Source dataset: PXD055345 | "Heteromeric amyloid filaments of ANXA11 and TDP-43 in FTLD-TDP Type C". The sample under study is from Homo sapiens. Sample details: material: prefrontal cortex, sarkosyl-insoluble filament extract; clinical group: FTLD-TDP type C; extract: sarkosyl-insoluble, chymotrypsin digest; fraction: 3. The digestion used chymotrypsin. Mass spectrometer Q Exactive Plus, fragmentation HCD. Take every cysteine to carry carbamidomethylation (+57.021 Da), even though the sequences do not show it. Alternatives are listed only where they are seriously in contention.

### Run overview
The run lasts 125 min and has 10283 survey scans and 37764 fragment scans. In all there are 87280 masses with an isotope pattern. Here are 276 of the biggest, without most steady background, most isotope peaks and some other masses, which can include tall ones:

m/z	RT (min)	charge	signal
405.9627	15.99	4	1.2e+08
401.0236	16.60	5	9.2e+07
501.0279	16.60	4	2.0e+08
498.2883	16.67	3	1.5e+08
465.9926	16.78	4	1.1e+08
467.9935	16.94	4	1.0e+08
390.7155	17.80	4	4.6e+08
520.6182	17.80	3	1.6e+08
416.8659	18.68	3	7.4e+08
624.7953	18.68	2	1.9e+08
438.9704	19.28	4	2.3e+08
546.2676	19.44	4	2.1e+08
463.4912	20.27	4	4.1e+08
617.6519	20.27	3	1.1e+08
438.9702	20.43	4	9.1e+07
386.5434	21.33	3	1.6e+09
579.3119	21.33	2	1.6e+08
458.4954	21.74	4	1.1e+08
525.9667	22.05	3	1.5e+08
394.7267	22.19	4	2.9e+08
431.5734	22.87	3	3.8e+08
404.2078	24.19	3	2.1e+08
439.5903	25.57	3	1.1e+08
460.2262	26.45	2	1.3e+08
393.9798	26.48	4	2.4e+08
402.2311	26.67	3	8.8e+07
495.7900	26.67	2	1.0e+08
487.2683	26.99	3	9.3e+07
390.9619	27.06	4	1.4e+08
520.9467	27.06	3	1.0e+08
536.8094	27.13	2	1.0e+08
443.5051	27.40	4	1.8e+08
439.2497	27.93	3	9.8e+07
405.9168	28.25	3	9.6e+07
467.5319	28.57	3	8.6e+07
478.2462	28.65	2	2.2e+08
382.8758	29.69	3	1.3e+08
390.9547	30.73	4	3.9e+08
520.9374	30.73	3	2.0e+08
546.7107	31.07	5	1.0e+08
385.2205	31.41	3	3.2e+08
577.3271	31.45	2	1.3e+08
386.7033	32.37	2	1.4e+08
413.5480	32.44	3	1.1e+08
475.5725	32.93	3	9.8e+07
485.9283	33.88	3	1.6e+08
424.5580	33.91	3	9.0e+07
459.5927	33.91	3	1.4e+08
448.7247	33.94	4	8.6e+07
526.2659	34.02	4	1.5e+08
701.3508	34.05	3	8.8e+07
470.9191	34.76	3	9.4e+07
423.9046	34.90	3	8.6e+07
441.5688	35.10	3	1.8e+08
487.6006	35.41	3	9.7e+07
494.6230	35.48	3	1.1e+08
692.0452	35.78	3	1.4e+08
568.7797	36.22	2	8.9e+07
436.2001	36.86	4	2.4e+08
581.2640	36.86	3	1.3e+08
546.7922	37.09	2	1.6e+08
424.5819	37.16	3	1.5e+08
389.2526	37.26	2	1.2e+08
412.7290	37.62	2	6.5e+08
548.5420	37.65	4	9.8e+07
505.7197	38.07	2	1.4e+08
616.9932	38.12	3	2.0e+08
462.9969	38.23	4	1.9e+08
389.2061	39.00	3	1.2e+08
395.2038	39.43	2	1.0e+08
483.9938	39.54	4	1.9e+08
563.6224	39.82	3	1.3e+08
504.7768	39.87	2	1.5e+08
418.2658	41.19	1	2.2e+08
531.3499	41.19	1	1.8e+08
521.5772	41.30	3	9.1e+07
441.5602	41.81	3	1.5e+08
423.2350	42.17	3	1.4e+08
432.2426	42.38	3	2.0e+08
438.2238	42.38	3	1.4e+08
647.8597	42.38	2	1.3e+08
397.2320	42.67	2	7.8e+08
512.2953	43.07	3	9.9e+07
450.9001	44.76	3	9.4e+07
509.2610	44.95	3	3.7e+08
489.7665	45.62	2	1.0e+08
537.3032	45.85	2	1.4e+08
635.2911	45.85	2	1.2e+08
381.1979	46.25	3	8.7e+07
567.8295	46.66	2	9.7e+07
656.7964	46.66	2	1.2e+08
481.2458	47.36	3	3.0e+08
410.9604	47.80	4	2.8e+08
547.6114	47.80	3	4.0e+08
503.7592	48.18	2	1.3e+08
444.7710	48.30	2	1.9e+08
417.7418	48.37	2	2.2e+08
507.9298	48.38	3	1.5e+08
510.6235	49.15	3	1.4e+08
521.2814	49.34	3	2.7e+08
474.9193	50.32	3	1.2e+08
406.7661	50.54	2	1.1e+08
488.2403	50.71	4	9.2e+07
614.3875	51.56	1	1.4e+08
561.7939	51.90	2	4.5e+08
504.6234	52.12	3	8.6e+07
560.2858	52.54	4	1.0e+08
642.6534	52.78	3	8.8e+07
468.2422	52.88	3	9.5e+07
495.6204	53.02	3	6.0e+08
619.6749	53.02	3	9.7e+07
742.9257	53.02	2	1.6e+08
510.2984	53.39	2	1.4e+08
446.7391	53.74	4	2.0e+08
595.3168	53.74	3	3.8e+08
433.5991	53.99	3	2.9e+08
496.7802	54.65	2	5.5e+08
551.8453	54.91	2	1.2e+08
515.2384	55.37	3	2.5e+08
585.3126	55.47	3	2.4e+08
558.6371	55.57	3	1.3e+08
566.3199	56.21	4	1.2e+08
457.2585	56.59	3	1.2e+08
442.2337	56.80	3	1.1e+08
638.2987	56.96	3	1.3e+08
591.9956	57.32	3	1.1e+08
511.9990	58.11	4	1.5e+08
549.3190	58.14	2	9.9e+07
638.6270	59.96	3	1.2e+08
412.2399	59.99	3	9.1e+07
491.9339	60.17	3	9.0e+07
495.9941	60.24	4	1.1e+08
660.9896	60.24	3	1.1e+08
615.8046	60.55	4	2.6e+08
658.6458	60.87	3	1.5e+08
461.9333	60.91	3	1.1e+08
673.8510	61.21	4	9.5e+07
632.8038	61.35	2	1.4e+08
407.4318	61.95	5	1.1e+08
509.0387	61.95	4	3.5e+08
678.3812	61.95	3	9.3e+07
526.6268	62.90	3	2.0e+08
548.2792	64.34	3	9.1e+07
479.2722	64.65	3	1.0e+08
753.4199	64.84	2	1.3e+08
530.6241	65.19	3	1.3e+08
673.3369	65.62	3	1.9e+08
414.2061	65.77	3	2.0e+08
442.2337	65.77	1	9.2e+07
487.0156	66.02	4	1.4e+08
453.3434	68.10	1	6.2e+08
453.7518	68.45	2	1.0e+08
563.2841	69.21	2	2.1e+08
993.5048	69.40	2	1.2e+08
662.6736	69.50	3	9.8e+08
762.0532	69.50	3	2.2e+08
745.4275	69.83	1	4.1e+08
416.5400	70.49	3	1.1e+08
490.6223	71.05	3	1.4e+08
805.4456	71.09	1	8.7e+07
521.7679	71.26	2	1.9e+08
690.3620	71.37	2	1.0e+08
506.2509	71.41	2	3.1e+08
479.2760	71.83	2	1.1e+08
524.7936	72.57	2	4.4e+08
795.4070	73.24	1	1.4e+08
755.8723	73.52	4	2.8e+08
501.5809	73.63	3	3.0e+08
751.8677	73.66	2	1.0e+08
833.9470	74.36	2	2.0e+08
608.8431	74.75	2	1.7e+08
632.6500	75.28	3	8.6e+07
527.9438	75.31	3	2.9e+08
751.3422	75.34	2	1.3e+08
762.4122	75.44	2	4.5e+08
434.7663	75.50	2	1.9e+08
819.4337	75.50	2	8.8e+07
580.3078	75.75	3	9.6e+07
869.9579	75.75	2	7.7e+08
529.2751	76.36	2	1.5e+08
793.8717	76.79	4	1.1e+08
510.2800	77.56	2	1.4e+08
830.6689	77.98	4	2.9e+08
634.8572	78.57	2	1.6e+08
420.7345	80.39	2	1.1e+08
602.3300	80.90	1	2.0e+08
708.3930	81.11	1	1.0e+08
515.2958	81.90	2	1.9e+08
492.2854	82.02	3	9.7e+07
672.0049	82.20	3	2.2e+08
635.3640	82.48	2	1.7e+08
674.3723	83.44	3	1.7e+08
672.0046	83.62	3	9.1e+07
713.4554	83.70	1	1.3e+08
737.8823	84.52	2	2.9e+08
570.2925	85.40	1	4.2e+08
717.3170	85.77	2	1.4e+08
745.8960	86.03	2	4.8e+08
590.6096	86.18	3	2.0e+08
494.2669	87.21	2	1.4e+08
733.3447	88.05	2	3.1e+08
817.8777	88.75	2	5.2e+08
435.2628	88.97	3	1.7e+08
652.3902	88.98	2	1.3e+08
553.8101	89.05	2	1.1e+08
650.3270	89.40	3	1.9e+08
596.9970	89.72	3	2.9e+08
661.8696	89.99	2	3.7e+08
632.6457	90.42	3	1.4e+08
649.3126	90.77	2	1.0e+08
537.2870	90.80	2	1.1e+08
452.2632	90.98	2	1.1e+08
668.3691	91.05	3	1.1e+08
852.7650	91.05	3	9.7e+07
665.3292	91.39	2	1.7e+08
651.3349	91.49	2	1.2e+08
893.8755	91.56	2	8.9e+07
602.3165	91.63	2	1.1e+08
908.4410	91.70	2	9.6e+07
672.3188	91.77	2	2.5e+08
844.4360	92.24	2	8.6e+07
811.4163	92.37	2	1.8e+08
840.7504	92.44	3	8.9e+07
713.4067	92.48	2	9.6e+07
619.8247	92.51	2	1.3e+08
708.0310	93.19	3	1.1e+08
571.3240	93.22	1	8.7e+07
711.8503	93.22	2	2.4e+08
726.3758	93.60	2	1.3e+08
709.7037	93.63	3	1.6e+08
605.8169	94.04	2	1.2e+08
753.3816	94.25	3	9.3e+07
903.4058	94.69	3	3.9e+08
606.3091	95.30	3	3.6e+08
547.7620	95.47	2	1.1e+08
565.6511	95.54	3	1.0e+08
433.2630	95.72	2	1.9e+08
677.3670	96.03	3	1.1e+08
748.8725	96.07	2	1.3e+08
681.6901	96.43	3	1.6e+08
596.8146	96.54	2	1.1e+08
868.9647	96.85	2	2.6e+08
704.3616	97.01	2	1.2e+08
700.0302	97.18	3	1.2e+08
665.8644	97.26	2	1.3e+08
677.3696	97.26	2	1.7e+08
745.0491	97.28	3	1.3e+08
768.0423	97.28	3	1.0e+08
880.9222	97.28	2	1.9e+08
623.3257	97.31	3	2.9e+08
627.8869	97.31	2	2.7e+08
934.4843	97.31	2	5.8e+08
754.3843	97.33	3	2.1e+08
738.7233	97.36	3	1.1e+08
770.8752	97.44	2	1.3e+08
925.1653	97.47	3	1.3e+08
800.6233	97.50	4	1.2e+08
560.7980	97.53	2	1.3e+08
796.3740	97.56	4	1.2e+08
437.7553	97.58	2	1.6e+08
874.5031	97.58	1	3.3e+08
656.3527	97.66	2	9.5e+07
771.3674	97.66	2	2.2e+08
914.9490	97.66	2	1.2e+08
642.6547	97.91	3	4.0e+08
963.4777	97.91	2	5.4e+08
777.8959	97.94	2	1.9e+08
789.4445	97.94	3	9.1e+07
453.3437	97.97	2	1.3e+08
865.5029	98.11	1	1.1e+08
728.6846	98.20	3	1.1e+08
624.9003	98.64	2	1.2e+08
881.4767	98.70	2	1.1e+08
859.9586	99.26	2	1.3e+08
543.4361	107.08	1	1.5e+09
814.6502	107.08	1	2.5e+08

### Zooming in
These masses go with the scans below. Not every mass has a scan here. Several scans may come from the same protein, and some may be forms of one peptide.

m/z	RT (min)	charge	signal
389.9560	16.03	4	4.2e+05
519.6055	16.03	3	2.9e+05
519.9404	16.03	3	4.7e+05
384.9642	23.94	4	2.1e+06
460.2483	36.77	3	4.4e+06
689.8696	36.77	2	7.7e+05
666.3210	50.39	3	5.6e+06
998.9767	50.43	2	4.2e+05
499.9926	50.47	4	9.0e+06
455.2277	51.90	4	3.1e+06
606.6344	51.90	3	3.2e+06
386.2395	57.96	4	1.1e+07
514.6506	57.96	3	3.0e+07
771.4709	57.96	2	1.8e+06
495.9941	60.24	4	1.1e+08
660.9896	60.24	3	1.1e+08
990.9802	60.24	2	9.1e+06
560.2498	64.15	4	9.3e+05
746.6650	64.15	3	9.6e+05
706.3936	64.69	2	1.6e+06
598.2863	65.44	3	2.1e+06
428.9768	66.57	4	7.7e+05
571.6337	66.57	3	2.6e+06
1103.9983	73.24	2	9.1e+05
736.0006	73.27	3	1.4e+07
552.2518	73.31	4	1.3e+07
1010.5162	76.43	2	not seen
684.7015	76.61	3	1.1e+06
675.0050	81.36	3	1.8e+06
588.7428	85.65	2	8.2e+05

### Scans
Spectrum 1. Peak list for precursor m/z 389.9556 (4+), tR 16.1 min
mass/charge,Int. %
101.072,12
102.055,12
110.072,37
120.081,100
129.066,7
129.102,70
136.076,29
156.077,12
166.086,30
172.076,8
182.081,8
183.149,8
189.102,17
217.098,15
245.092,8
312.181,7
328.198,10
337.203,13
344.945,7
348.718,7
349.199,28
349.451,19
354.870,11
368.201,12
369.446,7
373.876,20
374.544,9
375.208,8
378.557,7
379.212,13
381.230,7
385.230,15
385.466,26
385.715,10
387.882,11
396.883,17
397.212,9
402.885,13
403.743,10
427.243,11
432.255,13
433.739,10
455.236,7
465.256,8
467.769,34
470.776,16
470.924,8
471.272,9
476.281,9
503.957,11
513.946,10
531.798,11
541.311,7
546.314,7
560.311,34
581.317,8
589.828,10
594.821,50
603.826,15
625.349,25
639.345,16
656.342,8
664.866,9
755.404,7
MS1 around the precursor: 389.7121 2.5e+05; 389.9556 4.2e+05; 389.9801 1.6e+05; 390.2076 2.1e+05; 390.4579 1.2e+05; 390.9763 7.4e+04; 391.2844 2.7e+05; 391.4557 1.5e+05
Ranking:
1. RKRDHLQQGSANF | 90%
From: Grancalcin (GCA, P28676)
Labelled peaks: 166.09 (y1) | 403.74 (b6^2+) | 467.77 (b7^2+) | 312.18 (b7^3+) | 531.80 (b8^2+) | 354.87 (b8^3+) | 560.31 (b9^2+) | 373.88 (b9^3+) | 603.83 (b10^2+) | 402.89 (b10^3+) | 639.35 (b11^2+) | 594.82 (b10-18^2+) | 379.21 (int(HLQ)) | 101.07 (Imm-Q) | 110.07 (Imm-H) | 120.08 (Imm-F)

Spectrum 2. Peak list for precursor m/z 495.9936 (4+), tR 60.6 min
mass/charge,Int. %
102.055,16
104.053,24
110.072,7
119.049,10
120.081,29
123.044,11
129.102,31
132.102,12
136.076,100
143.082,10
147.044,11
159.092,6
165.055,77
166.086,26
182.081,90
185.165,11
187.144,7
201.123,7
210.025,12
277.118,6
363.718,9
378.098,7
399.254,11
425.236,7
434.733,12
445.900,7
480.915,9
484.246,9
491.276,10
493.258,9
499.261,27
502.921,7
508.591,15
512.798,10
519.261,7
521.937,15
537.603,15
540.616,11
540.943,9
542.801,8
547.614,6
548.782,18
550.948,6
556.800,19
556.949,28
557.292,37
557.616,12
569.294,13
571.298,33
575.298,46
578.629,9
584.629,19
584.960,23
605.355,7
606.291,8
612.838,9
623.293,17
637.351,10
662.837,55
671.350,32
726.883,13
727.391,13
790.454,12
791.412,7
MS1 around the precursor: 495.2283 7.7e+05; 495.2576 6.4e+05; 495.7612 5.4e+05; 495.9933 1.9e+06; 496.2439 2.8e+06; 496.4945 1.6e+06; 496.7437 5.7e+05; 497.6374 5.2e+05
Ranking:
1. LDERTPRLMPDKESMY | 99%
From: Ganglioside-induced differentiation-associated protein 1 (GDAP1, Q8TB36)
Labelled peaks: 182.08 (y1) | 623.29 (y15^3+) | 434.73 (b7^2+) | 491.28 (b8^2+) | 556.80 (b9^2+) | 662.84 (b11^2+) | 726.88 (b12^2+) | 791.41 (b13^2+) | 556.95 (b14^3+) | 201.12 (a2) | 102.06 (Imm-E) | 104.05 (Imm-M) | 136.08 (Imm-Y) | 727.39 (b12^2+ iso1)

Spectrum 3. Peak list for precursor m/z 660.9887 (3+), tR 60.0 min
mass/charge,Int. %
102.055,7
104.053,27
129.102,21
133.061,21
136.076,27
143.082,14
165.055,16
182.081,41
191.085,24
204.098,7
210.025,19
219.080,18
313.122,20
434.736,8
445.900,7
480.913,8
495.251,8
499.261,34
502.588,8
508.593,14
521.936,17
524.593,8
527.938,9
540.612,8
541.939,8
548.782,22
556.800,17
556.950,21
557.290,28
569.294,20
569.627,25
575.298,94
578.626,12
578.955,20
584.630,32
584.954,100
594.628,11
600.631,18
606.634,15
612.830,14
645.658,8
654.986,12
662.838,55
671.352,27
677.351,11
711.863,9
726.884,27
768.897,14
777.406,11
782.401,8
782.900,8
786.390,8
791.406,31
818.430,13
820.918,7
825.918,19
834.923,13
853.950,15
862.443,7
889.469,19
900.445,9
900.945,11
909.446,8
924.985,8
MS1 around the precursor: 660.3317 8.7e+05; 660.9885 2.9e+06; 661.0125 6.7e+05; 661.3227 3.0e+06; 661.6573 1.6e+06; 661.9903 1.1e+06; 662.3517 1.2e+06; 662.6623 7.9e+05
The same neutral mass as scan 2, in a different charge state. Shared peaks include that scan's b7^2+, b9^2+, b11^2+, b12^2+, b13^2+ and y1.
Ranking:
1. LDERTPRLMPDKESMY | 90%
From: Ganglioside-induced differentiation-associated protein 1 (GDAP1, Q8TB36)
Labelled peaks: 182.08 (y1) | 313.12 (y2) | 541.94 (y13^3+) | 584.95 (y14^3+) | 434.74 (b7^2+) | 556.80 (b9^2+) | 662.84 (b11^2+) | 726.88 (b12^2+) | 791.41 (b13^2+) | 834.92 (b14^2+) | 900.45 (b15^2+) | 782.40 (b13-18^2+) | 782.90 (b13-17^2+) | 825.92 (b14-18^2+) | 654.99 (precursor-18^3+) | 102.06 (Imm-E) | 104.05 (Imm-M) | 136.08 (Imm-Y) | 900.95 (b15^2+ iso1)

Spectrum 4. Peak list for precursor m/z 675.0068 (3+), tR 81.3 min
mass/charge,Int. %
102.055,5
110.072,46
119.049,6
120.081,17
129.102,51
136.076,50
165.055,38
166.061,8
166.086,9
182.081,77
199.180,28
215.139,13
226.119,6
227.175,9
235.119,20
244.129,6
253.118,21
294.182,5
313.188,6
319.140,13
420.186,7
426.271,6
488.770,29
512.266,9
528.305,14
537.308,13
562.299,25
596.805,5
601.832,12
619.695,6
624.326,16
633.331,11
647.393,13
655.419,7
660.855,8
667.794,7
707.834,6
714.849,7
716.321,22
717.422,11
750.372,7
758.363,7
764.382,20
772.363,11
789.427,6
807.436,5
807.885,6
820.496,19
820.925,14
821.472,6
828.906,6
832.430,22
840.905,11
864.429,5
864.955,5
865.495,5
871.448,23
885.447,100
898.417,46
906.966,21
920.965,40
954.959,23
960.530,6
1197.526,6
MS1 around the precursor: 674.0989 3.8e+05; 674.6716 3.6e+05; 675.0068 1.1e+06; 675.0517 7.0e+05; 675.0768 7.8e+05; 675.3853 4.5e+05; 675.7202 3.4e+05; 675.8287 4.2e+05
Ranking:
1. ILDCVERNERLELEAY isolated at M+1 | 90%
From: Telomeric repeat-binding factor 2-interacting protein 1 (TERF2IP, Q9NYB0)
Labelled peaks: 182.08 (y1) | 253.12 (y2) | 840.91 (y13^2+) | 898.42 (y14^2+) | 954.96 (y15^2+) | 227.18 (b2) | 764.38 (b12^2+) | 820.93 (b13^2+) | 885.45 (b14^2+) | 920.97 (b15^2+) | 199.18 (a2) | 102.06 (Imm-E) | 136.08 (Imm-Y)

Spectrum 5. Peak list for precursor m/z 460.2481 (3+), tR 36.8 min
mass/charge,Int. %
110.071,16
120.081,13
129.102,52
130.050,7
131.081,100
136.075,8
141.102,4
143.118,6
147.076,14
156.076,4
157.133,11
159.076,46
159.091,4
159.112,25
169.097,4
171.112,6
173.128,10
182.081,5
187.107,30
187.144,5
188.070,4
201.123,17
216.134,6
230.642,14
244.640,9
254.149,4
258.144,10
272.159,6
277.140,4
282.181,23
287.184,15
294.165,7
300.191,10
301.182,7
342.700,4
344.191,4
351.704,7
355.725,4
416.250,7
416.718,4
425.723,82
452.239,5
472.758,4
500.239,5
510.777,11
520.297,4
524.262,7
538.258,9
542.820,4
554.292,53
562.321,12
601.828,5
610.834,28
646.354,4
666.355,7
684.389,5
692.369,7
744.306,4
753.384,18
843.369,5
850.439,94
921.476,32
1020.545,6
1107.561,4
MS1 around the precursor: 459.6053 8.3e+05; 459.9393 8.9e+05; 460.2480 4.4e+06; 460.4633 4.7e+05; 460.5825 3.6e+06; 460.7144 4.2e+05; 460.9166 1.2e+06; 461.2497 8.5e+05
Ranking:
1. SALSVAPSKAREY | 99%
From: MICOS complex subunit MIC13 (MICOS13, Q5XKP0)
Labelled peaks: 182.08 (y1) | 538.26 (y4) | 666.36 (y5) | 753.38 (y6) | 850.44 (y7) | 425.72 (y7^2+) | 921.48 (y8) | 1020.55 (y9) | 510.78 (y9^2+) | 554.29 (y10^2+) | 610.83 (y11^2+) | 646.35 (y12^2+) | 159.08 (b2) | 272.16 (b3) | 416.72 (y7-18^2+) | 452.24 (y8-18^2+) | 601.83 (y11-18^2+) | 254.15 (b3-18) | 131.08 (a2) | 141.10 (int(AP-28)) | 143.12 (int(VA-28)) | 159.11 (int(SV-28)) | 169.10 (int(AP)) | 171.11 (int(VA)) | 173.13 (int(LS-28)) | 187.11 (int(SV)) | 201.12 (int(LS)) | 216.13 (int(SK)) | 258.14 (int(SVA)) | 282.18 (int(LSV-18)) | 300.19 (int(LSV)) | 136.08 (Imm-Y)

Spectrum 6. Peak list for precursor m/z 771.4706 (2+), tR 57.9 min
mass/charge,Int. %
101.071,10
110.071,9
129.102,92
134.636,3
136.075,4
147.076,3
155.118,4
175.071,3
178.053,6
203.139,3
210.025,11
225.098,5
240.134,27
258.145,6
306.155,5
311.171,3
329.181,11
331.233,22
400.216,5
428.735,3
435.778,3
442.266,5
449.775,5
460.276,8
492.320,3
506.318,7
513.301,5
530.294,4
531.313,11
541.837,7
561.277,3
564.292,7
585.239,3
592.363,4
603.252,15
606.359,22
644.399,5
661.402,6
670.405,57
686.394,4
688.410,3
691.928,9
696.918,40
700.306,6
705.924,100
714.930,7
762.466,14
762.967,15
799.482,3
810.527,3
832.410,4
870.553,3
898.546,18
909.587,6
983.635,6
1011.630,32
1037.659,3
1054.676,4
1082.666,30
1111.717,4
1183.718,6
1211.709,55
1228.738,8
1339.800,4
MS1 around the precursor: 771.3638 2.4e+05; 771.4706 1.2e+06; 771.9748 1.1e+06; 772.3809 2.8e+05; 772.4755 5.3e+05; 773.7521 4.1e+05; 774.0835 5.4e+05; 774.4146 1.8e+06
Ranking:
1. SSQKVRLVIAEKAL | 99%
From: Ganglioside-induced differentiation-associated protein 1 (GDAP1, Q8TB36)
Labelled peaks: 203.14 (y2) | 331.23 (y3) | 460.28 (y4) | 531.31 (y5) | 644.40 (y6) | 1111.72 (y10) | 175.07 (b2) | 530.29 (b5) | 686.39 (b6) | 799.48 (b7) | 898.55 (b8) | 449.78 (b8^2+) | 1011.63 (b9) | 506.32 (b9^2+) | 1082.67 (b10) | 541.84 (b10^2+) | 1211.71 (b11) | 606.36 (b11^2+) | 1339.80 (b12) | 670.41 (b12^2+) | 705.92 (b13^2+) | 442.27 (y4-18) | 513.30 (y5-18) | 661.40 (b12-18^2+) | 696.92 (b13-18^2+) | 147.08 (a2) | 870.55 (a8) | 983.64 (a9) | 1054.68 (a10) | 1183.72 (a11) | 762.47 (precursor-18^2+) | 240.13 (int(EK-18)) | 258.15 (int(EK)) | 311.17 (int(AEK-18)) | 329.18 (int(AEK)) | 400.22 (int(AEKA)) | 101.07 (Imm-Q) | 762.97 (precursor-18^2+ iso1)

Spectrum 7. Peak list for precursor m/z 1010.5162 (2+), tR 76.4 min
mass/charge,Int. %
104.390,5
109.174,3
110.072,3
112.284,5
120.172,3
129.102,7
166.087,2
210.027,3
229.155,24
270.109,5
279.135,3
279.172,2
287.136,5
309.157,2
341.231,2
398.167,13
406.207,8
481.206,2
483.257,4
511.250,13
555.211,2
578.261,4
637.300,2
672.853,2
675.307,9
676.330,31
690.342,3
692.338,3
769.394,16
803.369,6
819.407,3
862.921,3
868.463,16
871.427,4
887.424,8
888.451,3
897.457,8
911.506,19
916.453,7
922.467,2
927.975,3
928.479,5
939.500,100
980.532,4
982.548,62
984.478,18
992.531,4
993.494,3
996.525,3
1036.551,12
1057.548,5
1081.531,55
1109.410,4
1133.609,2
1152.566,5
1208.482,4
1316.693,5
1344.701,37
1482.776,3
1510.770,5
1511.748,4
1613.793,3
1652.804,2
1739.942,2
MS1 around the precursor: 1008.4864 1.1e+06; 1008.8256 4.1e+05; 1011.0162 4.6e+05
Ranking:
1. LARQGQDVAPPPNPGDQIF | 99%
From: Microtubule-associated protein RP/EB family member 3 (MAPRE3, Q9UPY8)
Labelled peaks: 166.09 (y1) | 279.17 (y2) | 676.33 (y6) | 887.42 (y8) | 984.48 (y9) | 1081.53 (y10) | 1152.57 (y11) | 341.23 (b3) | 769.39 (b7) | 868.46 (b8) | 939.50 (b9) | 1036.55 (b10) | 1133.61 (b11) | 1344.70 (b13) | 672.85 (b13^2+) | 1613.79 (b16) | 871.43 (b17^2+) | 927.98 (b18^2+) | 922.47 (b9-17) | 862.92 (b17-17^2+) | 911.51 (a9) | 270.11 (int(PGD)) | 309.16 (int(PPN)) | 398.17 (int(PGDQ)) | 406.21 (int(PPPN)) | 481.21 (int(PNPGD)) | 511.25 (int(PGDQI)) | 578.26 (int(PPNPGD)) | 928.48 (b18^2+ iso1)

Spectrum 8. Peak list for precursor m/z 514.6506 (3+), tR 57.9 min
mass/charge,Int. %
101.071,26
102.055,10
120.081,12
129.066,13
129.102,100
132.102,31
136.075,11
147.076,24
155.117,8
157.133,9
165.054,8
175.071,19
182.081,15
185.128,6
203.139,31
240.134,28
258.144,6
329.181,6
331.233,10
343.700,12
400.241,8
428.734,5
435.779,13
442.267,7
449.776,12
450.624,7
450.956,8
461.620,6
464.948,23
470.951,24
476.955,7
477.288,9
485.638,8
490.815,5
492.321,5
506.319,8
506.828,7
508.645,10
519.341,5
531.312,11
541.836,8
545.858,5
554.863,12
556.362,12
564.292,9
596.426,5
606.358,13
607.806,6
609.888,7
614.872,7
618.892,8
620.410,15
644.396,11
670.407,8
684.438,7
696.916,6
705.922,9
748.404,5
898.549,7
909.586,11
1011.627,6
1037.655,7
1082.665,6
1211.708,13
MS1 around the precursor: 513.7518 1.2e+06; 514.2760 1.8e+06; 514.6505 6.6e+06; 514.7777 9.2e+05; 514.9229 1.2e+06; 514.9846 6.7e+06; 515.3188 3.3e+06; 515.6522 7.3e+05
Same neutral mass as scan 6, at another charge and at about the same time. The peaks in common include scan 6's b11, b11^2+, b12^2+, b13^2+, y2, y3, y5 and y6.
Ranking:
1. SSQKVRLVIAEKAL | 99%
From: Ganglioside-induced differentiation-associated protein 1 (GDAP1, Q8TB36)
Labelled peaks: 132.10 (y1) | 203.14 (y2) | 331.23 (y3) | 531.31 (y5) | 644.40 (y6) | 506.83 (y9^2+) | 556.36 (y10^2+) | 620.41 (y11^2+) | 684.44 (y12^2+) | 485.64 (y13^3+) | 175.07 (b2) | 343.70 (b6^2+) | 400.24 (b7^2+) | 898.55 (b8) | 449.78 (b8^2+) | 1011.63 (b9) | 506.32 (b9^2+) | 1082.67 (b10) | 541.84 (b10^2+) | 1211.71 (b11) | 606.36 (b11^2+) | 670.41 (b12^2+) | 705.92 (b13^2+) | 185.13 (y2-18) | 442.27 (y4-18) | 696.92 (b13-18^2+) | 147.08 (a2) | 508.65 (precursor-18^3+) | 240.13 (int(EK-18)) | 258.14 (int(EK)) | 329.18 (int(AEK)) | 101.07 (Imm-Q) | 102.06 (Imm-E)

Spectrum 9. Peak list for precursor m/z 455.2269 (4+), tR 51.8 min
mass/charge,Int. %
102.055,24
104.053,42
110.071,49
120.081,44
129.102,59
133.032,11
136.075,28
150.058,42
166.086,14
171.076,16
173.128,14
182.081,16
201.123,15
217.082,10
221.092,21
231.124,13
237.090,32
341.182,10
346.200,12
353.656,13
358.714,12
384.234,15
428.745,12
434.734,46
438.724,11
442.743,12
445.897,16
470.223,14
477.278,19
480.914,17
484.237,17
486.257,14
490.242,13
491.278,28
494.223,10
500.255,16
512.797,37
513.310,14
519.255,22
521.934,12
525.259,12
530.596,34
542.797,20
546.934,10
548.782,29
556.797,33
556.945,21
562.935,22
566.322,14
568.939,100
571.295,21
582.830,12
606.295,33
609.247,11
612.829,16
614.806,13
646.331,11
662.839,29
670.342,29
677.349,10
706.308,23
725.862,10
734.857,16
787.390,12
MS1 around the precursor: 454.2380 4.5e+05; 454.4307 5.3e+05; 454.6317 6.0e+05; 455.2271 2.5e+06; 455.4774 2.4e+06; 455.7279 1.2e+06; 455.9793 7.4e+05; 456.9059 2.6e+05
Relative to scan 3, the neutral mass is about 163.07 Da lighter. The peaks in common include scan 3's b7^2+, b9^2+ and b11^2+. Shifted by that mass, divided by the ion's charge: that scan's y2 to 150.06 (y1 here), y14^3+ to 530.60 (y13^3+ here).
Ranking:
1. LDERTPRLMPDKESM | 99%
From: Ganglioside-induced differentiation-associated protein 1 (GDAP1, Q8TB36)
Labelled peaks: 150.06 (y1) | 237.09 (y2) | 494.22 (y4) | 609.25 (y5) | 706.31 (y6) | 353.66 (y6^2+) | 530.60 (y13^3+) | 568.94 (y14^3+) | 434.73 (b7^2+) | 491.28 (b8^2+) | 556.80 (b9^2+) | 662.84 (b11^2+) | 556.95 (b14^3+) | 201.12 (a2) | 341.18 (int(PDK)) | 470.22 (int(PDKE)) | 102.06 (Imm-E) | 104.05 (Imm-M)

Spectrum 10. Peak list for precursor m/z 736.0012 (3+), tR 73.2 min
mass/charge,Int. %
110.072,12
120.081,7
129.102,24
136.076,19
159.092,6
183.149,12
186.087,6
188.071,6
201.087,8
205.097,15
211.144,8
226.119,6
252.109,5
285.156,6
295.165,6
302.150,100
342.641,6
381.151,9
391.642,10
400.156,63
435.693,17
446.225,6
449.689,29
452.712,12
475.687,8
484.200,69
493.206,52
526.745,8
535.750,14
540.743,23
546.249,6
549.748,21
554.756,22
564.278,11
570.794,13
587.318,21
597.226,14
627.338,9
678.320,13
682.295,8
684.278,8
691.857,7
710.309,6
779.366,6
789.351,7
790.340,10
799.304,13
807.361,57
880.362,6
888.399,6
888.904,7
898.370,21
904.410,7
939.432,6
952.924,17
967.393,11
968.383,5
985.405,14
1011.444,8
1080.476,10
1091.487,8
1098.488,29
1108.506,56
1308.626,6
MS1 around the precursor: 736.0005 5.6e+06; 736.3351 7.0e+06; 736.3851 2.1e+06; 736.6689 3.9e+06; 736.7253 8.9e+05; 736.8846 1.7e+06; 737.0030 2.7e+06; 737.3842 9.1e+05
Ranking:
1. KCEEHDVSLPLSEHNEPW | 99%
From: Ganglioside-induced differentiation-associated protein 1 (GDAP1, Q8TB36)
Labelled peaks: 205.10 (y1) | 302.15 (y2) | 682.30 (y5) | 1011.44 (y8) | 1108.51 (y9) | 554.76 (y9^2+) | 684.28 (b5) | 342.64 (b5^2+) | 799.30 (b6) | 400.16 (b6^2+) | 898.37 (b7) | 449.69 (b7^2+) | 985.41 (b8) | 493.21 (b8^2+) | 1098.49 (b9) | 549.75 (b9^2+) | 1308.63 (b11) | 888.40 (b15^2+) | 952.92 (b16^2+) | 1091.49 (y9-17) | 546.25 (y9-17^2+) | 391.64 (b6-17^2+) | 880.36 (b7-18) | 967.39 (b8-18) | 968.38 (b8-17) | 484.20 (b8-18^2+) | 1080.48 (b9-18) | 540.74 (b9-18^2+) | 183.15 (int(LP-28)) | 211.14 (int(LP)) | 252.11 (int(HN)) | 381.15 (int(EHN)) | 564.28 (int(PLSEH)) | 678.32 (int(PLSEHN)) | 110.07 (Imm-H) | 159.09 (Imm-W) | 888.90 (b15^2+ iso1)

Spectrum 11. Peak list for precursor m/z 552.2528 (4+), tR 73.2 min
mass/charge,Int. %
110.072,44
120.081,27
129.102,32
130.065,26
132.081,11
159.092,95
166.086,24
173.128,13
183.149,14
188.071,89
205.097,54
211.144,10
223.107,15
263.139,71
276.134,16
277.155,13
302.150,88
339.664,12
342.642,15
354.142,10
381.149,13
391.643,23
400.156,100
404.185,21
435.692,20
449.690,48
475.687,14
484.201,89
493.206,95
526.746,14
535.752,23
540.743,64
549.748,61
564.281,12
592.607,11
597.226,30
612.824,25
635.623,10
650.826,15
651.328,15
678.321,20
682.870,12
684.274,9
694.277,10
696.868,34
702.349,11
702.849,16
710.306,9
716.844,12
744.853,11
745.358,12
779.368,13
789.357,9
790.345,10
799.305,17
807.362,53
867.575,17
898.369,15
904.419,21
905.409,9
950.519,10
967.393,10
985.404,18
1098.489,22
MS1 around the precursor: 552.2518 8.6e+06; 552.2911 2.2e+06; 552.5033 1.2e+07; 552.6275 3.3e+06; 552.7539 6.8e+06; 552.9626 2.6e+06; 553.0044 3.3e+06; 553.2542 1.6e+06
Same neutral mass as scan 10, at another charge and at about the same time. The peaks in common include that scan's b7, b7^2+, b8, b8^2+, b9, b9^2+, y1 and y2.
Ranking:
1. KCEEHDVSLPLSEHNEPW | 90%
From: Ganglioside-induced differentiation-associated protein 1 (GDAP1, Q8TB36)
Labelled peaks: 205.10 (y1) | 302.15 (y2) | 684.27 (b5) | 342.64 (b5^2+) | 799.31 (b6) | 400.16 (b6^2+) | 898.37 (b7) | 449.69 (b7^2+) | 985.40 (b8) | 493.21 (b8^2+) | 1098.49 (b9) | 549.75 (b9^2+) | 592.61 (b15^3+) | 635.62 (b16^3+) | 391.64 (b6-17^2+) | 967.39 (b8-18) | 484.20 (b8-18^2+) | 540.74 (b9-18^2+) | 183.15 (int(LP-28)) | 211.14 (int(LP)) | 354.14 (int(SEH)) | 381.15 (int(EHN)) | 564.28 (int(PLSEH)) | 678.32 (int(PLSEHN)) | 110.07 (Imm-H) | 159.09 (Imm-W)

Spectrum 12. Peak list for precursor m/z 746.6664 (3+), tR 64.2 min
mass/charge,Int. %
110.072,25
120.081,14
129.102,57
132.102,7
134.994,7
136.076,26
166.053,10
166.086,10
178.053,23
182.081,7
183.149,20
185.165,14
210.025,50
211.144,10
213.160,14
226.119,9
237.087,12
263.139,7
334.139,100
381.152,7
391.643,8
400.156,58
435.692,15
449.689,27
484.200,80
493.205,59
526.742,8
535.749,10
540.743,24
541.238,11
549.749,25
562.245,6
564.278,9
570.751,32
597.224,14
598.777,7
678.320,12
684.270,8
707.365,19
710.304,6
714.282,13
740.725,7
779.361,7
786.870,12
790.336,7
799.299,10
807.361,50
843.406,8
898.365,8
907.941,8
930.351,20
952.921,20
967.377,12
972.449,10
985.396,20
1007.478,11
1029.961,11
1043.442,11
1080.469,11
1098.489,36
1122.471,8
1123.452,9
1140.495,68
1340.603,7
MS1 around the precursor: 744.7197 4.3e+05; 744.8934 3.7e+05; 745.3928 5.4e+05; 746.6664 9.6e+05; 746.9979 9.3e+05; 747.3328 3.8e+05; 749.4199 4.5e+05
Against scan 11, the neutral mass is about 32.00 Da heavier. The peaks in common include that scan's b6, b6^2+, b7, b7^2+, b8, b8^2+, b9 and b9^2+. Shifted by that mass: that scan's y1 to 237.09, y2 to 334.14.
Ranking:
1. KCEEHDVSLPLSEHNEPW[Dioxidation] | 90%
From: Ganglioside-induced differentiation-associated protein 1 (GDAP1, Q8TB36)
Labelled peaks: 237.09 (y1) | 334.14 (y2) | 714.28 (y5) | 930.35 (y7) | 1043.44 (y8) | 1140.50 (y9) | 570.75 (y9^2+) | 1340.60 (y11) | 684.27 (b5) | 799.30 (b6) | 400.16 (b6^2+) | 898.37 (b7) | 449.69 (b7^2+) | 985.40 (b8) | 493.21 (b8^2+) | 1098.49 (b9) | 549.75 (b9^2+) | 952.92 (b16^2+) | 1122.47 (y9-18) | 562.25 (y9-17^2+) | 391.64 (b6-17^2+) | 484.20 (b8-18^2+) | 1080.47 (b9-18) | 540.74 (b9-18^2+) | 541.24 (b9-17^2+) | 183.15 (int(LP-28)) | 211.14 (int(LP)) | 381.15 (int(EHN)) | 564.28 (int(PLSEH)) | 678.32 (int(PLSEHN)) | 110.07 (Imm-H)

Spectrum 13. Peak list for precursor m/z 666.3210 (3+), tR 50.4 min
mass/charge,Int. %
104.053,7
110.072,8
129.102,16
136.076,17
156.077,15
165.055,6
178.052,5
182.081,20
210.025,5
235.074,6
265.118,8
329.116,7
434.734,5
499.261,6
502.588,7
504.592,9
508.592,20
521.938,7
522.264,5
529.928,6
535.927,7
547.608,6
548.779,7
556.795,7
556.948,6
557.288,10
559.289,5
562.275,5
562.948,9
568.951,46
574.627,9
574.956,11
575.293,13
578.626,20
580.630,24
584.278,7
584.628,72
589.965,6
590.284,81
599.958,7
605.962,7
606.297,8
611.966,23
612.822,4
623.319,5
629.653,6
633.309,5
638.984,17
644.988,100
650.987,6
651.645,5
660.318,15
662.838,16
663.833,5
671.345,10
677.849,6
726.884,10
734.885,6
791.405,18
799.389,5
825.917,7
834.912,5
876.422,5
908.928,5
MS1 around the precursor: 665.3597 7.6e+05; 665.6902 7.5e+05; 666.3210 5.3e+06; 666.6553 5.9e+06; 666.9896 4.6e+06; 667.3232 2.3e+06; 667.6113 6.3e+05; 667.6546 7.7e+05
Compared with scan 2, the neutral mass is about 16.00 Da heavier. Recurring here: scan 2's b7^2+, b9^2+, b11^2+, b12^2+, b13^2+ and y1.
Ranking:
1. LDERTPRLMPDKESM[Oxidation]Y | 90%
From: Ganglioside-induced differentiation-associated protein 1 (GDAP1, Q8TB36)
Labelled peaks: 182.08 (y1) | 329.12 (y2) | 590.28 (y14^3+) | 434.73 (b7^2+) | 556.80 (b9^2+) | 662.84 (b11^2+) | 726.88 (b12^2+) | 791.41 (b13^2+) | 265.12 (y2-64) | 825.92 (b14-18^2+) | 644.99 (precursor-64^3+) | 660.32 (precursor-18^3+) | 104.05 (Imm-M) | 136.08 (Imm-Y)

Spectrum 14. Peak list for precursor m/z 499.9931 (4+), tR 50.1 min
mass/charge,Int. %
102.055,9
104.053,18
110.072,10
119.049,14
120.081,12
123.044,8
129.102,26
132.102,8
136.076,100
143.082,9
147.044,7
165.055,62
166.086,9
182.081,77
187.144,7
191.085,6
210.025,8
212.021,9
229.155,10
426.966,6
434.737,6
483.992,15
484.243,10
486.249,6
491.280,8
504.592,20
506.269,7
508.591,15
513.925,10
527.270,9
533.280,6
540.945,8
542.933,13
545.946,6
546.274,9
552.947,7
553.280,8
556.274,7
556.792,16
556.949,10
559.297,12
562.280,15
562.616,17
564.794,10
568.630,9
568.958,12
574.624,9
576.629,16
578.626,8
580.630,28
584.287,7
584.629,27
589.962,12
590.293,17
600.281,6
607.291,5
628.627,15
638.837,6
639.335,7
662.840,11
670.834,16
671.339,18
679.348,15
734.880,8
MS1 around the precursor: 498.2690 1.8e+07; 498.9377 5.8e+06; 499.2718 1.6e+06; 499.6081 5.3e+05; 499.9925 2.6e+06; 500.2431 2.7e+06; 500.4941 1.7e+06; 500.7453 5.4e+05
The same neutral mass as scan 13, in a different charge state and at about the same time. A modification may sit on another residue here, which would move the fragments between the two sites. Shared peaks include that scan's b7^2+, y1 and y14^3+.
Ranking:
1. LDERTPRLM[Oxidation]PDKESMY | 95%
From: Ganglioside-induced differentiation-associated protein 1 (GDAP1, Q8TB36)
Labelled peaks: 182.08 (y1) | 590.29 (y14^3+) | 628.63 (y15^3+) | 434.74 (b7^2+) | 491.28 (b8^2+) | 564.79 (b9^2+) | 670.83 (b11^2+) | 734.88 (b12^2+) | 533.28 (b13^3+) | 562.28 (b14^3+) | 556.27 (b9-17^2+) | 483.99 (precursor-64^4+) | 102.06 (Imm-E) | 104.05 (Imm-M) | 136.08 (Imm-Y) | 484.24 (precursor-64^4+ iso1) | 562.62 (b14^3+ iso1) | 671.34 (b11^2+ iso1)

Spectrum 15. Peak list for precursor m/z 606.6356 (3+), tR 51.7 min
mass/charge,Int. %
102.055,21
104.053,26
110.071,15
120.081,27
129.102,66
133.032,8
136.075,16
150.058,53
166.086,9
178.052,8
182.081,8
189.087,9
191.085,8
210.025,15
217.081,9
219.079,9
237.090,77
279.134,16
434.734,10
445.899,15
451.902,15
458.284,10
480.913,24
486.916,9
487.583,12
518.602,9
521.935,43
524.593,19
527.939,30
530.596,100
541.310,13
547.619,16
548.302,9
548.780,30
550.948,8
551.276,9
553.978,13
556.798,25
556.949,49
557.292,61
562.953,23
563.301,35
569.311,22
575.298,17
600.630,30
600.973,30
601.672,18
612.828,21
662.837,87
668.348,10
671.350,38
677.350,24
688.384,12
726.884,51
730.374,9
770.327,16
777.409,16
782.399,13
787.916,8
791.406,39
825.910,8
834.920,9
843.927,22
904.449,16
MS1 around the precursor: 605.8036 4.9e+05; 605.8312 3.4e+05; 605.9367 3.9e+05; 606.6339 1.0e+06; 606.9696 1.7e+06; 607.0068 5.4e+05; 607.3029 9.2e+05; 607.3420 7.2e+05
The same neutral mass as scan 9, in a different charge state and at about the same time. Recurring here: scan 9's b7^2+, b9^2+, b11^2+, y1, y2 and y13^3+.
Ranking:
1. LDERTPRLMPDKESM | 90%
From: Ganglioside-induced differentiation-associated protein 1 (GDAP1, Q8TB36)
Labelled peaks: 150.06 (y1) | 237.09 (y2) | 487.58 (y12^3+) | 530.60 (y13^3+) | 434.73 (b7^2+) | 556.80 (b9^2+) | 662.84 (b11^2+) | 726.88 (b12^2+) | 791.41 (b13^2+) | 834.92 (b14^2+) | 219.08 (y2-18) | 782.40 (b13-18^2+) | 825.91 (b14-18^2+) | 600.63 (precursor-18^3+) | 102.06 (Imm-E) | 104.05 (Imm-M)

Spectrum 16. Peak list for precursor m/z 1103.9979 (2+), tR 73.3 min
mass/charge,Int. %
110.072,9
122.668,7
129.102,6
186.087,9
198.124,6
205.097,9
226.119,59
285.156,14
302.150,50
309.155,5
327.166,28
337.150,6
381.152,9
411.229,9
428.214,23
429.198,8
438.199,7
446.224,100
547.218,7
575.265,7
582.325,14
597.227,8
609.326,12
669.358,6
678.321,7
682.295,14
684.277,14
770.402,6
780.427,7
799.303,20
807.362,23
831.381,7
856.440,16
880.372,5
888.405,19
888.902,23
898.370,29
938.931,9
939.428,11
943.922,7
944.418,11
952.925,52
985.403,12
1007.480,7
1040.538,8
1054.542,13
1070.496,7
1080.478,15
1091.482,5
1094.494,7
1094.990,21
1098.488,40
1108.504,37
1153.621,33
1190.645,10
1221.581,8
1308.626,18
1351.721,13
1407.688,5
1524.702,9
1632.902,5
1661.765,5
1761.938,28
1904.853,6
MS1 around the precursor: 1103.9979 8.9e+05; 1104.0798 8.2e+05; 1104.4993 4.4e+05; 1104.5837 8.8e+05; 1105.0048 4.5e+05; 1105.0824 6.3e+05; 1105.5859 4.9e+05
Ranking:
1. KCEEHDVSLPLSEHNEPW isolated at M+1 | 99%
From: Ganglioside-induced differentiation-associated protein 1 (GDAP1, Q8TB36)
Labelled peaks: 205.10 (y1) | 302.15 (y2) | 682.30 (y5) | 1108.50 (y9) | 1221.58 (y10) | 1407.69 (y12) | 547.22 (b4) | 684.28 (b5) | 799.30 (b6) | 898.37 (b7) | 985.40 (b8) | 1098.49 (b9) | 1308.63 (b11) | 1524.70 (b13) | 1661.77 (b14) | 831.38 (b14^2+) | 888.41 (b15^2+) | 1904.85 (b16) | 952.93 (b16^2+) | 1091.48 (y9-17) | 1080.48 (b9-18) | 943.92 (b16-18^2+) | 944.42 (b16-17^2+) | 1070.50 (a9) | 1094.49 (precursor-18^2+) | 1094.99 (precursor-17^2+) | 381.15 (int(EHN)) | 678.32 (int(PLSEHN)) | 110.07 (Imm-H) | 888.90 (b15^2+ iso1)

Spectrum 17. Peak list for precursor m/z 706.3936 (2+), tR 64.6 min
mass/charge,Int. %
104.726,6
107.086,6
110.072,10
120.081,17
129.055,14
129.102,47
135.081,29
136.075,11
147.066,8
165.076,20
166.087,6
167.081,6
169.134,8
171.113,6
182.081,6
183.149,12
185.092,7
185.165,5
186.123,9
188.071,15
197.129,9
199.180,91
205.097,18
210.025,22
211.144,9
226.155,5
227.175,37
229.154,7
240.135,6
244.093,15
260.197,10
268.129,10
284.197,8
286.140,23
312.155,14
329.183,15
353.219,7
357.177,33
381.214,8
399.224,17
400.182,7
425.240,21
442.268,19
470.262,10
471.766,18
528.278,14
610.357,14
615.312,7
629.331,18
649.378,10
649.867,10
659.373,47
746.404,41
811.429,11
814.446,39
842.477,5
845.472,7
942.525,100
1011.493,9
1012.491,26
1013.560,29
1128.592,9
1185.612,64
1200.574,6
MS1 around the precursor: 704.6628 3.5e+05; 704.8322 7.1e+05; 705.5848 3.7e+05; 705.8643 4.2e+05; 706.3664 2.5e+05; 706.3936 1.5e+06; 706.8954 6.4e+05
Ranking:
1. LLGDAPVSPSSQKL | 99%
From: Telomeric repeat-binding factor 2-interacting protein 1 (TERF2IP, Q9NYB0)
Labelled peaks: 260.20 (y2) | 659.37 (y6) | 746.40 (y7) | 845.47 (y8) | 942.53 (y9) | 471.77 (y9^2+) | 1013.56 (y10) | 1128.59 (y11) | 1185.61 (y12) | 227.18 (b2) | 284.20 (b3) | 399.22 (b4) | 470.26 (b5) | 381.21 (b4-18) | 199.18 (a2) | 442.27 (a5) | 167.08 (int(SP-18)) | 169.13 (int(PV-28)) | 171.11 (int(LG)) | 185.09 (int(SP)) | 197.13 (int(PV)) | 244.09 (int(GDA)) | 286.14 (int(LGD)) | 357.18 (int(LGDA)) | 400.18 (int(PSSQ)) | 528.28 (int(PSSQK))

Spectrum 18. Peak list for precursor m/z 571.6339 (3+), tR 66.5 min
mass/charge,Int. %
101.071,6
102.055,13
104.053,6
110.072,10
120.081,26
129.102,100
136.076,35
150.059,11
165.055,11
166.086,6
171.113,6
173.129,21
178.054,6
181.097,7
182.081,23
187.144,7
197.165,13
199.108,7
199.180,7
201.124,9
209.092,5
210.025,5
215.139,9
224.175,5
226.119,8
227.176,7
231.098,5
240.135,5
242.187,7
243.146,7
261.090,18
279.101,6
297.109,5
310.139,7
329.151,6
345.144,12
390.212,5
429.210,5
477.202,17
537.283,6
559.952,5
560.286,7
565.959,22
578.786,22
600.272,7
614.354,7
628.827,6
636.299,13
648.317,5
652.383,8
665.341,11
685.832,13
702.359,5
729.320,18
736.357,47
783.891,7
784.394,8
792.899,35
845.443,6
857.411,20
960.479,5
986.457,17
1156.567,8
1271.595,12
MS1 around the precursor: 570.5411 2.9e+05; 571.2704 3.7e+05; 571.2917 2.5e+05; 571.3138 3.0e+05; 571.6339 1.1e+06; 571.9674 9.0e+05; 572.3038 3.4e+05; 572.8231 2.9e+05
Ranking:
1. KLTVDGLEKERDFY | 99%
From: Microtubule-associated protein RP/EB family member 3 (MAPRE3, Q9UPY8)
Labelled peaks: 182.08 (y1) | 329.15 (y2) | 600.27 (y4) | 729.32 (y5) | 857.41 (y6) | 429.21 (y6^2+) | 986.46 (y7) | 1156.57 (y9) | 578.79 (y9^2+) | 1271.60 (y10) | 636.30 (y10^2+) | 685.83 (y11^2+) | 736.36 (y12^2+) | 792.90 (y13^2+) | 242.19 (b2) | 614.35 (b6) | 783.89 (y13-18^2+) | 224.18 (b2-18) | 565.96 (precursor-17^3+) | 171.11 (int(GL)) | 173.13 (int(TV-28)) | 187.14 (int(LT-28)) | 201.12 (int(TV)) | 215.14 (int(LT)) | 102.06 (Imm-E) | 120.08 (Imm-F) | 136.08 (Imm-Y) | 784.39 (y13-18^2+ iso1)

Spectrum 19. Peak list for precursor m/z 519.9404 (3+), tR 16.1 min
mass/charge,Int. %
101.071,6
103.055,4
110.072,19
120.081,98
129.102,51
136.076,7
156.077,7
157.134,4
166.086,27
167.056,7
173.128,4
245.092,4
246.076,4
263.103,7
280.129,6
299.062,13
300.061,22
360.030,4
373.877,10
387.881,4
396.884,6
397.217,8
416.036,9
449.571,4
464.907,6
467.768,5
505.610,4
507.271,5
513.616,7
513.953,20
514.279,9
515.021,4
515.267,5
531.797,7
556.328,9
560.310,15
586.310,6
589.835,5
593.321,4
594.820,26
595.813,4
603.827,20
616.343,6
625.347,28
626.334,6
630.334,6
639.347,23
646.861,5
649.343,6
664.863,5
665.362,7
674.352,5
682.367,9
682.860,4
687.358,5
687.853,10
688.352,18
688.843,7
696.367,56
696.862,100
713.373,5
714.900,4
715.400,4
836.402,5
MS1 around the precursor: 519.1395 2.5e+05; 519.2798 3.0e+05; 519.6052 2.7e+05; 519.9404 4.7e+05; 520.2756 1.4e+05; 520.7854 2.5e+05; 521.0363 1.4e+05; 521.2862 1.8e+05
Ranking:
1. RKRDHLQQGSANF isolated at M+1 | 99%
From: Grancalcin (GCA, P28676)
Labelled peaks: 166.09 (y1) | 280.13 (y2) | 556.33 (b4) | 467.77 (b7^2+) | 531.80 (b8^2+) | 560.31 (b9^2+) | 603.83 (b10^2+) | 639.35 (b11^2+) | 696.37 (b12^2+) | 263.10 (y2-17) | 594.82 (b10-18^2+) | 630.33 (b11-18^2+) | 687.36 (b12-18^2+) | 687.85 (b12-17^2+) | 507.27 (int(HLQQ)) | 101.07 (Imm-Q) | 110.07 (Imm-H) | 120.08 (Imm-F) | 688.35 (b12-17^2+ iso1)

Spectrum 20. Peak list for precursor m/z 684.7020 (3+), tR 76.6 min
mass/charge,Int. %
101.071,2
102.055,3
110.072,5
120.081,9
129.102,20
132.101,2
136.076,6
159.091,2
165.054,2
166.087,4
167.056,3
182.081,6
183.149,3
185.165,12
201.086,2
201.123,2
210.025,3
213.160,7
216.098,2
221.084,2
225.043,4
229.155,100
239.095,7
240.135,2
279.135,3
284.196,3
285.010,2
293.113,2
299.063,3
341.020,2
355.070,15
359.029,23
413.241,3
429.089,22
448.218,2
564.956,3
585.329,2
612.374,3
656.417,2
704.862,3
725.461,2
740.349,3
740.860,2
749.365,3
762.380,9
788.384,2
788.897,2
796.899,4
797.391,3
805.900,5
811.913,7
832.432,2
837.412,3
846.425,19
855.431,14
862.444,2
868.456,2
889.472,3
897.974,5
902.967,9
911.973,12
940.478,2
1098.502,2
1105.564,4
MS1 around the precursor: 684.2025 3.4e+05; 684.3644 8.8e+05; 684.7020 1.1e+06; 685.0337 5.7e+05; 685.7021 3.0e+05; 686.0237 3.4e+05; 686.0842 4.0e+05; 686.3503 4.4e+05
Ranking:
1. VIAEKALKCEEHDVSLPL isolated at M+1 | 99%
From: Ganglioside-induced differentiation-associated protein 1 (GDAP1, Q8TB36)
Labelled peaks: 132.10 (y1) | 229.16 (y2) | 213.16 (b2) | 284.20 (b3) | 413.24 (b4) | 612.37 (b6) | 725.46 (b7) | 704.86 (b12^2+) | 762.38 (b13^2+) | 811.91 (b14^2+) | 855.43 (b15^2+) | 911.97 (b16^2+) | 846.43 (b15-18^2+) | 902.97 (b16-18^2+) | 185.17 (a2) | 201.09 (int(AE)) | 201.12 (int(SL)) | 102.06 (Imm-E) | 110.07 (Imm-H)

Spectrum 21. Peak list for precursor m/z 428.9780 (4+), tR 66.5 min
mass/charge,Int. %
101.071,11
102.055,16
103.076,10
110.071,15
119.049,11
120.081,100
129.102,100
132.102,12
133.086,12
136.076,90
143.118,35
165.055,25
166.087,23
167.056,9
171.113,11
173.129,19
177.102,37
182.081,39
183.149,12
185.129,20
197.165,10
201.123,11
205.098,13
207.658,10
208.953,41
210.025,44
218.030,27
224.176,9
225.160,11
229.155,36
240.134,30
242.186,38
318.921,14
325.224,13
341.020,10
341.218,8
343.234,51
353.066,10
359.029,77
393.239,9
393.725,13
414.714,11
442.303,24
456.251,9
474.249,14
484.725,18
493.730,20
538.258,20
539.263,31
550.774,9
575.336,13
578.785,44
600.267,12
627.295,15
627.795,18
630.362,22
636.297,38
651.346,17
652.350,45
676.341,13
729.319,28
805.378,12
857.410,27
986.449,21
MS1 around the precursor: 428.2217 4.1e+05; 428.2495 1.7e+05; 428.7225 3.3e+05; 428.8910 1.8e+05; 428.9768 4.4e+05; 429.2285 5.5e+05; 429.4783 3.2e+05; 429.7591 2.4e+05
The same neutral mass as scan 18, in a different charge state and at about the same time. Shared peaks include scan 18's b2, y1, y4, y5, y6, y7, y9^2+ and y10^2+.
Ranking:
1. KLTVDGLEKERDFY | 99%
From: Microtubule-associated protein RP/EB family member 3 (MAPRE3, Q9UPY8)
Labelled peaks: 182.08 (y1) | 600.27 (y4) | 729.32 (y5) | 857.41 (y6) | 986.45 (y7) | 493.73 (y7^2+) | 578.79 (y9^2+) | 636.30 (y10^2+) | 242.19 (b2) | 343.23 (b3) | 442.30 (b4) | 484.73 (y7-18^2+) | 627.30 (y10-18^2+) | 224.18 (b2-18) | 225.16 (b2-17) | 325.22 (b3-18) | 102.06 (Imm-E) | 120.08 (Imm-F) | 136.08 (Imm-Y) | 627.80 (y10-18^2+ iso1)

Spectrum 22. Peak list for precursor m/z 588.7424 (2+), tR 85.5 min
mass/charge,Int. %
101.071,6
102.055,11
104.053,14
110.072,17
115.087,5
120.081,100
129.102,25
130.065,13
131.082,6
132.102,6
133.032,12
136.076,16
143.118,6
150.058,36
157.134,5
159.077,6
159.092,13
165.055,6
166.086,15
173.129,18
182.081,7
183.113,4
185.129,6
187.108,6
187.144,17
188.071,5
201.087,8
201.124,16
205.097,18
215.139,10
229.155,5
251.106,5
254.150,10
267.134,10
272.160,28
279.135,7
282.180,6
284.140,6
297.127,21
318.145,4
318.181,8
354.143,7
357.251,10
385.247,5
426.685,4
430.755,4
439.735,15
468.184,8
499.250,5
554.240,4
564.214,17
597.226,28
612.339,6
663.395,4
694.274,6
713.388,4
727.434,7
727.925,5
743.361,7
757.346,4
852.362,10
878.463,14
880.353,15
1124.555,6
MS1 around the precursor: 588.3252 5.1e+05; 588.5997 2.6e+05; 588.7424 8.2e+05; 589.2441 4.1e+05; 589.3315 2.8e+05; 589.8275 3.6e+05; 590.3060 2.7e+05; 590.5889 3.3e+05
Ranking:
1. SEHNEPWFM | 99%
From: Ganglioside-induced differentiation-associated protein 1 (GDAP1, Q8TB36)
Labelled peaks: 150.06 (y1) | 297.13 (y2) | 354.14 (b3) | 468.18 (b4) | 597.23 (b5) | 694.27 (b6) | 880.35 (b7) | 852.36 (a7) | 102.06 (Imm-E) | 104.05 (Imm-M) | 110.07 (Imm-H) | 120.08 (Imm-F) | 159.09 (Imm-W)

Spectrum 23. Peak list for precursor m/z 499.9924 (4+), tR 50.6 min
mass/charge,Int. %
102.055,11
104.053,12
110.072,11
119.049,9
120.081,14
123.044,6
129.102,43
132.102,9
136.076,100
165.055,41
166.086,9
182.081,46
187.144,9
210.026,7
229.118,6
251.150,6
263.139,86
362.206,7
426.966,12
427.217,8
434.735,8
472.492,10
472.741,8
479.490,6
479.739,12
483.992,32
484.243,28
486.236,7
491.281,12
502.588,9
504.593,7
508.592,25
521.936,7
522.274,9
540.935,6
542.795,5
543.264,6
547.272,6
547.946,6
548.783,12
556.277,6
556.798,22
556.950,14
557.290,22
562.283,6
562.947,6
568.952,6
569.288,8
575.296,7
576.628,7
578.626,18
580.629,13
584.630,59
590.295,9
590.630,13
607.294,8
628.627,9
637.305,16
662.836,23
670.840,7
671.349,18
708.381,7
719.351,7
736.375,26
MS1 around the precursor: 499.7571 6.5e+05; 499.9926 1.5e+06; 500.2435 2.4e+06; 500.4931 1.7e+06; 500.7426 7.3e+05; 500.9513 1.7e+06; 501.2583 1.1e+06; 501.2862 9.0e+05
The same neutral mass as scan 13, in a different charge state and at about the same time. Recurring here: that scan's b7^2+, b9^2+, b11^2+ and y1.
Ranking:
1. LDERTPRLMPDKESM[Oxidation]Y | 95%
From: Ganglioside-induced differentiation-associated protein 1 (GDAP1, Q8TB36)
Labelled peaks: 182.08 (y1) | 547.27 (y13^3+) | 628.63 (y15^3+) | 229.12 (b2) | 434.74 (b7^2+) | 491.28 (b8^2+) | 556.80 (b9^2+) | 662.84 (b11^2+) | 556.95 (b14^3+) | 483.99 (precursor-64^4+) | 102.06 (Imm-E) | 104.05 (Imm-M) | 136.08 (Imm-Y) | 484.24 (precursor-64^4+ iso1)

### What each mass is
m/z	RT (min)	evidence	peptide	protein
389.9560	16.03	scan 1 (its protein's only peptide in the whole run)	RKRDHLQQGSANF	GCA (rests on one peptide)
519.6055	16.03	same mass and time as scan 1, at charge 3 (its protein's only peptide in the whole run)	RKRDHLQQGSANF	GCA (rests on one peptide)
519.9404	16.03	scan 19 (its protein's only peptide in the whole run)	RKRDHLQQGSANF isolated at M+1	GCA (rests on one peptide)
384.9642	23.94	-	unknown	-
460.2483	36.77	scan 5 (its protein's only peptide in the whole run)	SALSVAPSKAREY	MICOS13 (rests on one peptide)
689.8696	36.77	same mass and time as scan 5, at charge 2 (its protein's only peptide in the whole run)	SALSVAPSKAREY	MICOS13 (rests on one peptide)
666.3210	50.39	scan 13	LDERTPRLMPDKESM[Oxidation]Y	GDAP1
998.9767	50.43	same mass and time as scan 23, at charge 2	LDERTPRLMPDKESM[Oxidation]Y	GDAP1
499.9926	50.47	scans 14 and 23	LDERTPRLMPDKESM[Oxidation]Y	GDAP1
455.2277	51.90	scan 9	LDERTPRLMPDKESM	GDAP1
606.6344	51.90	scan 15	LDERTPRLMPDKESM	GDAP1
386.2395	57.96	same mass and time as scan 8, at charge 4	SSQKVRLVIAEKAL	GDAP1
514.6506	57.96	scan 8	SSQKVRLVIAEKAL	GDAP1
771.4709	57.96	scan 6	SSQKVRLVIAEKAL	GDAP1
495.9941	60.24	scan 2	LDERTPRLMPDKESMY	GDAP1
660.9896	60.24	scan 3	LDERTPRLMPDKESMY	GDAP1
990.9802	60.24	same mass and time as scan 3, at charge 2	LDERTPRLMPDKESMY	GDAP1
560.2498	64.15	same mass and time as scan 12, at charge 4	KCEEHDVSLPLSEHNEPW[Dioxidation]	GDAP1
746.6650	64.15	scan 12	KCEEHDVSLPLSEHNEPW[Dioxidation]	GDAP1
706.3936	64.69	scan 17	LLGDAPVSPSSQKL	TERF2IP
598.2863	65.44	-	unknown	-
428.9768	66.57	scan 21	KLTVDGLEKERDFY	MAPRE3
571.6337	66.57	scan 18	KLTVDGLEKERDFY	MAPRE3
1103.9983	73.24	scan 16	KCEEHDVSLPLSEHNEPW isolated at M+1	GDAP1
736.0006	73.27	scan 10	KCEEHDVSLPLSEHNEPW	GDAP1
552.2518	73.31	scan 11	KCEEHDVSLPLSEHNEPW	GDAP1
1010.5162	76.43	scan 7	LARQGQDVAPPPNPGDQIF	MAPRE3
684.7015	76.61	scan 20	VIAEKALKCEEHDVSLPL isolated at M+1	GDAP1
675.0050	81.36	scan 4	ILDCVERNERLELEAY isolated at M+1	TERF2IP
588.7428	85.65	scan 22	SEHNEPWFM	GDAP1

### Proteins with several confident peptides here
- Scans 2, 3, 6, 8, 9, 10, 11, 12, 13, 14, 15, 16, 20, 22 and 23: 6 peptides of Ganglioside-induced differentiation-associated protein 1 (GDAP1, Q8TB36). These scans cover residues 36-69 and 102-117 of its 358 residues.
- Scans 4 and 17: 2 peptides of Telomeric repeat-binding factor 2-interacting protein 1 (TERF2IP, Q9NYB0). These scans cover residues 84-99 and 196-209 of its 399 residues.
- Scans 7, 18 and 21: 2 peptides of Microtubule-associated protein RP/EB family member 3 (MAPRE3, Q9UPY8). These scans cover residues 128-146 and 213-226 of its 281 residues.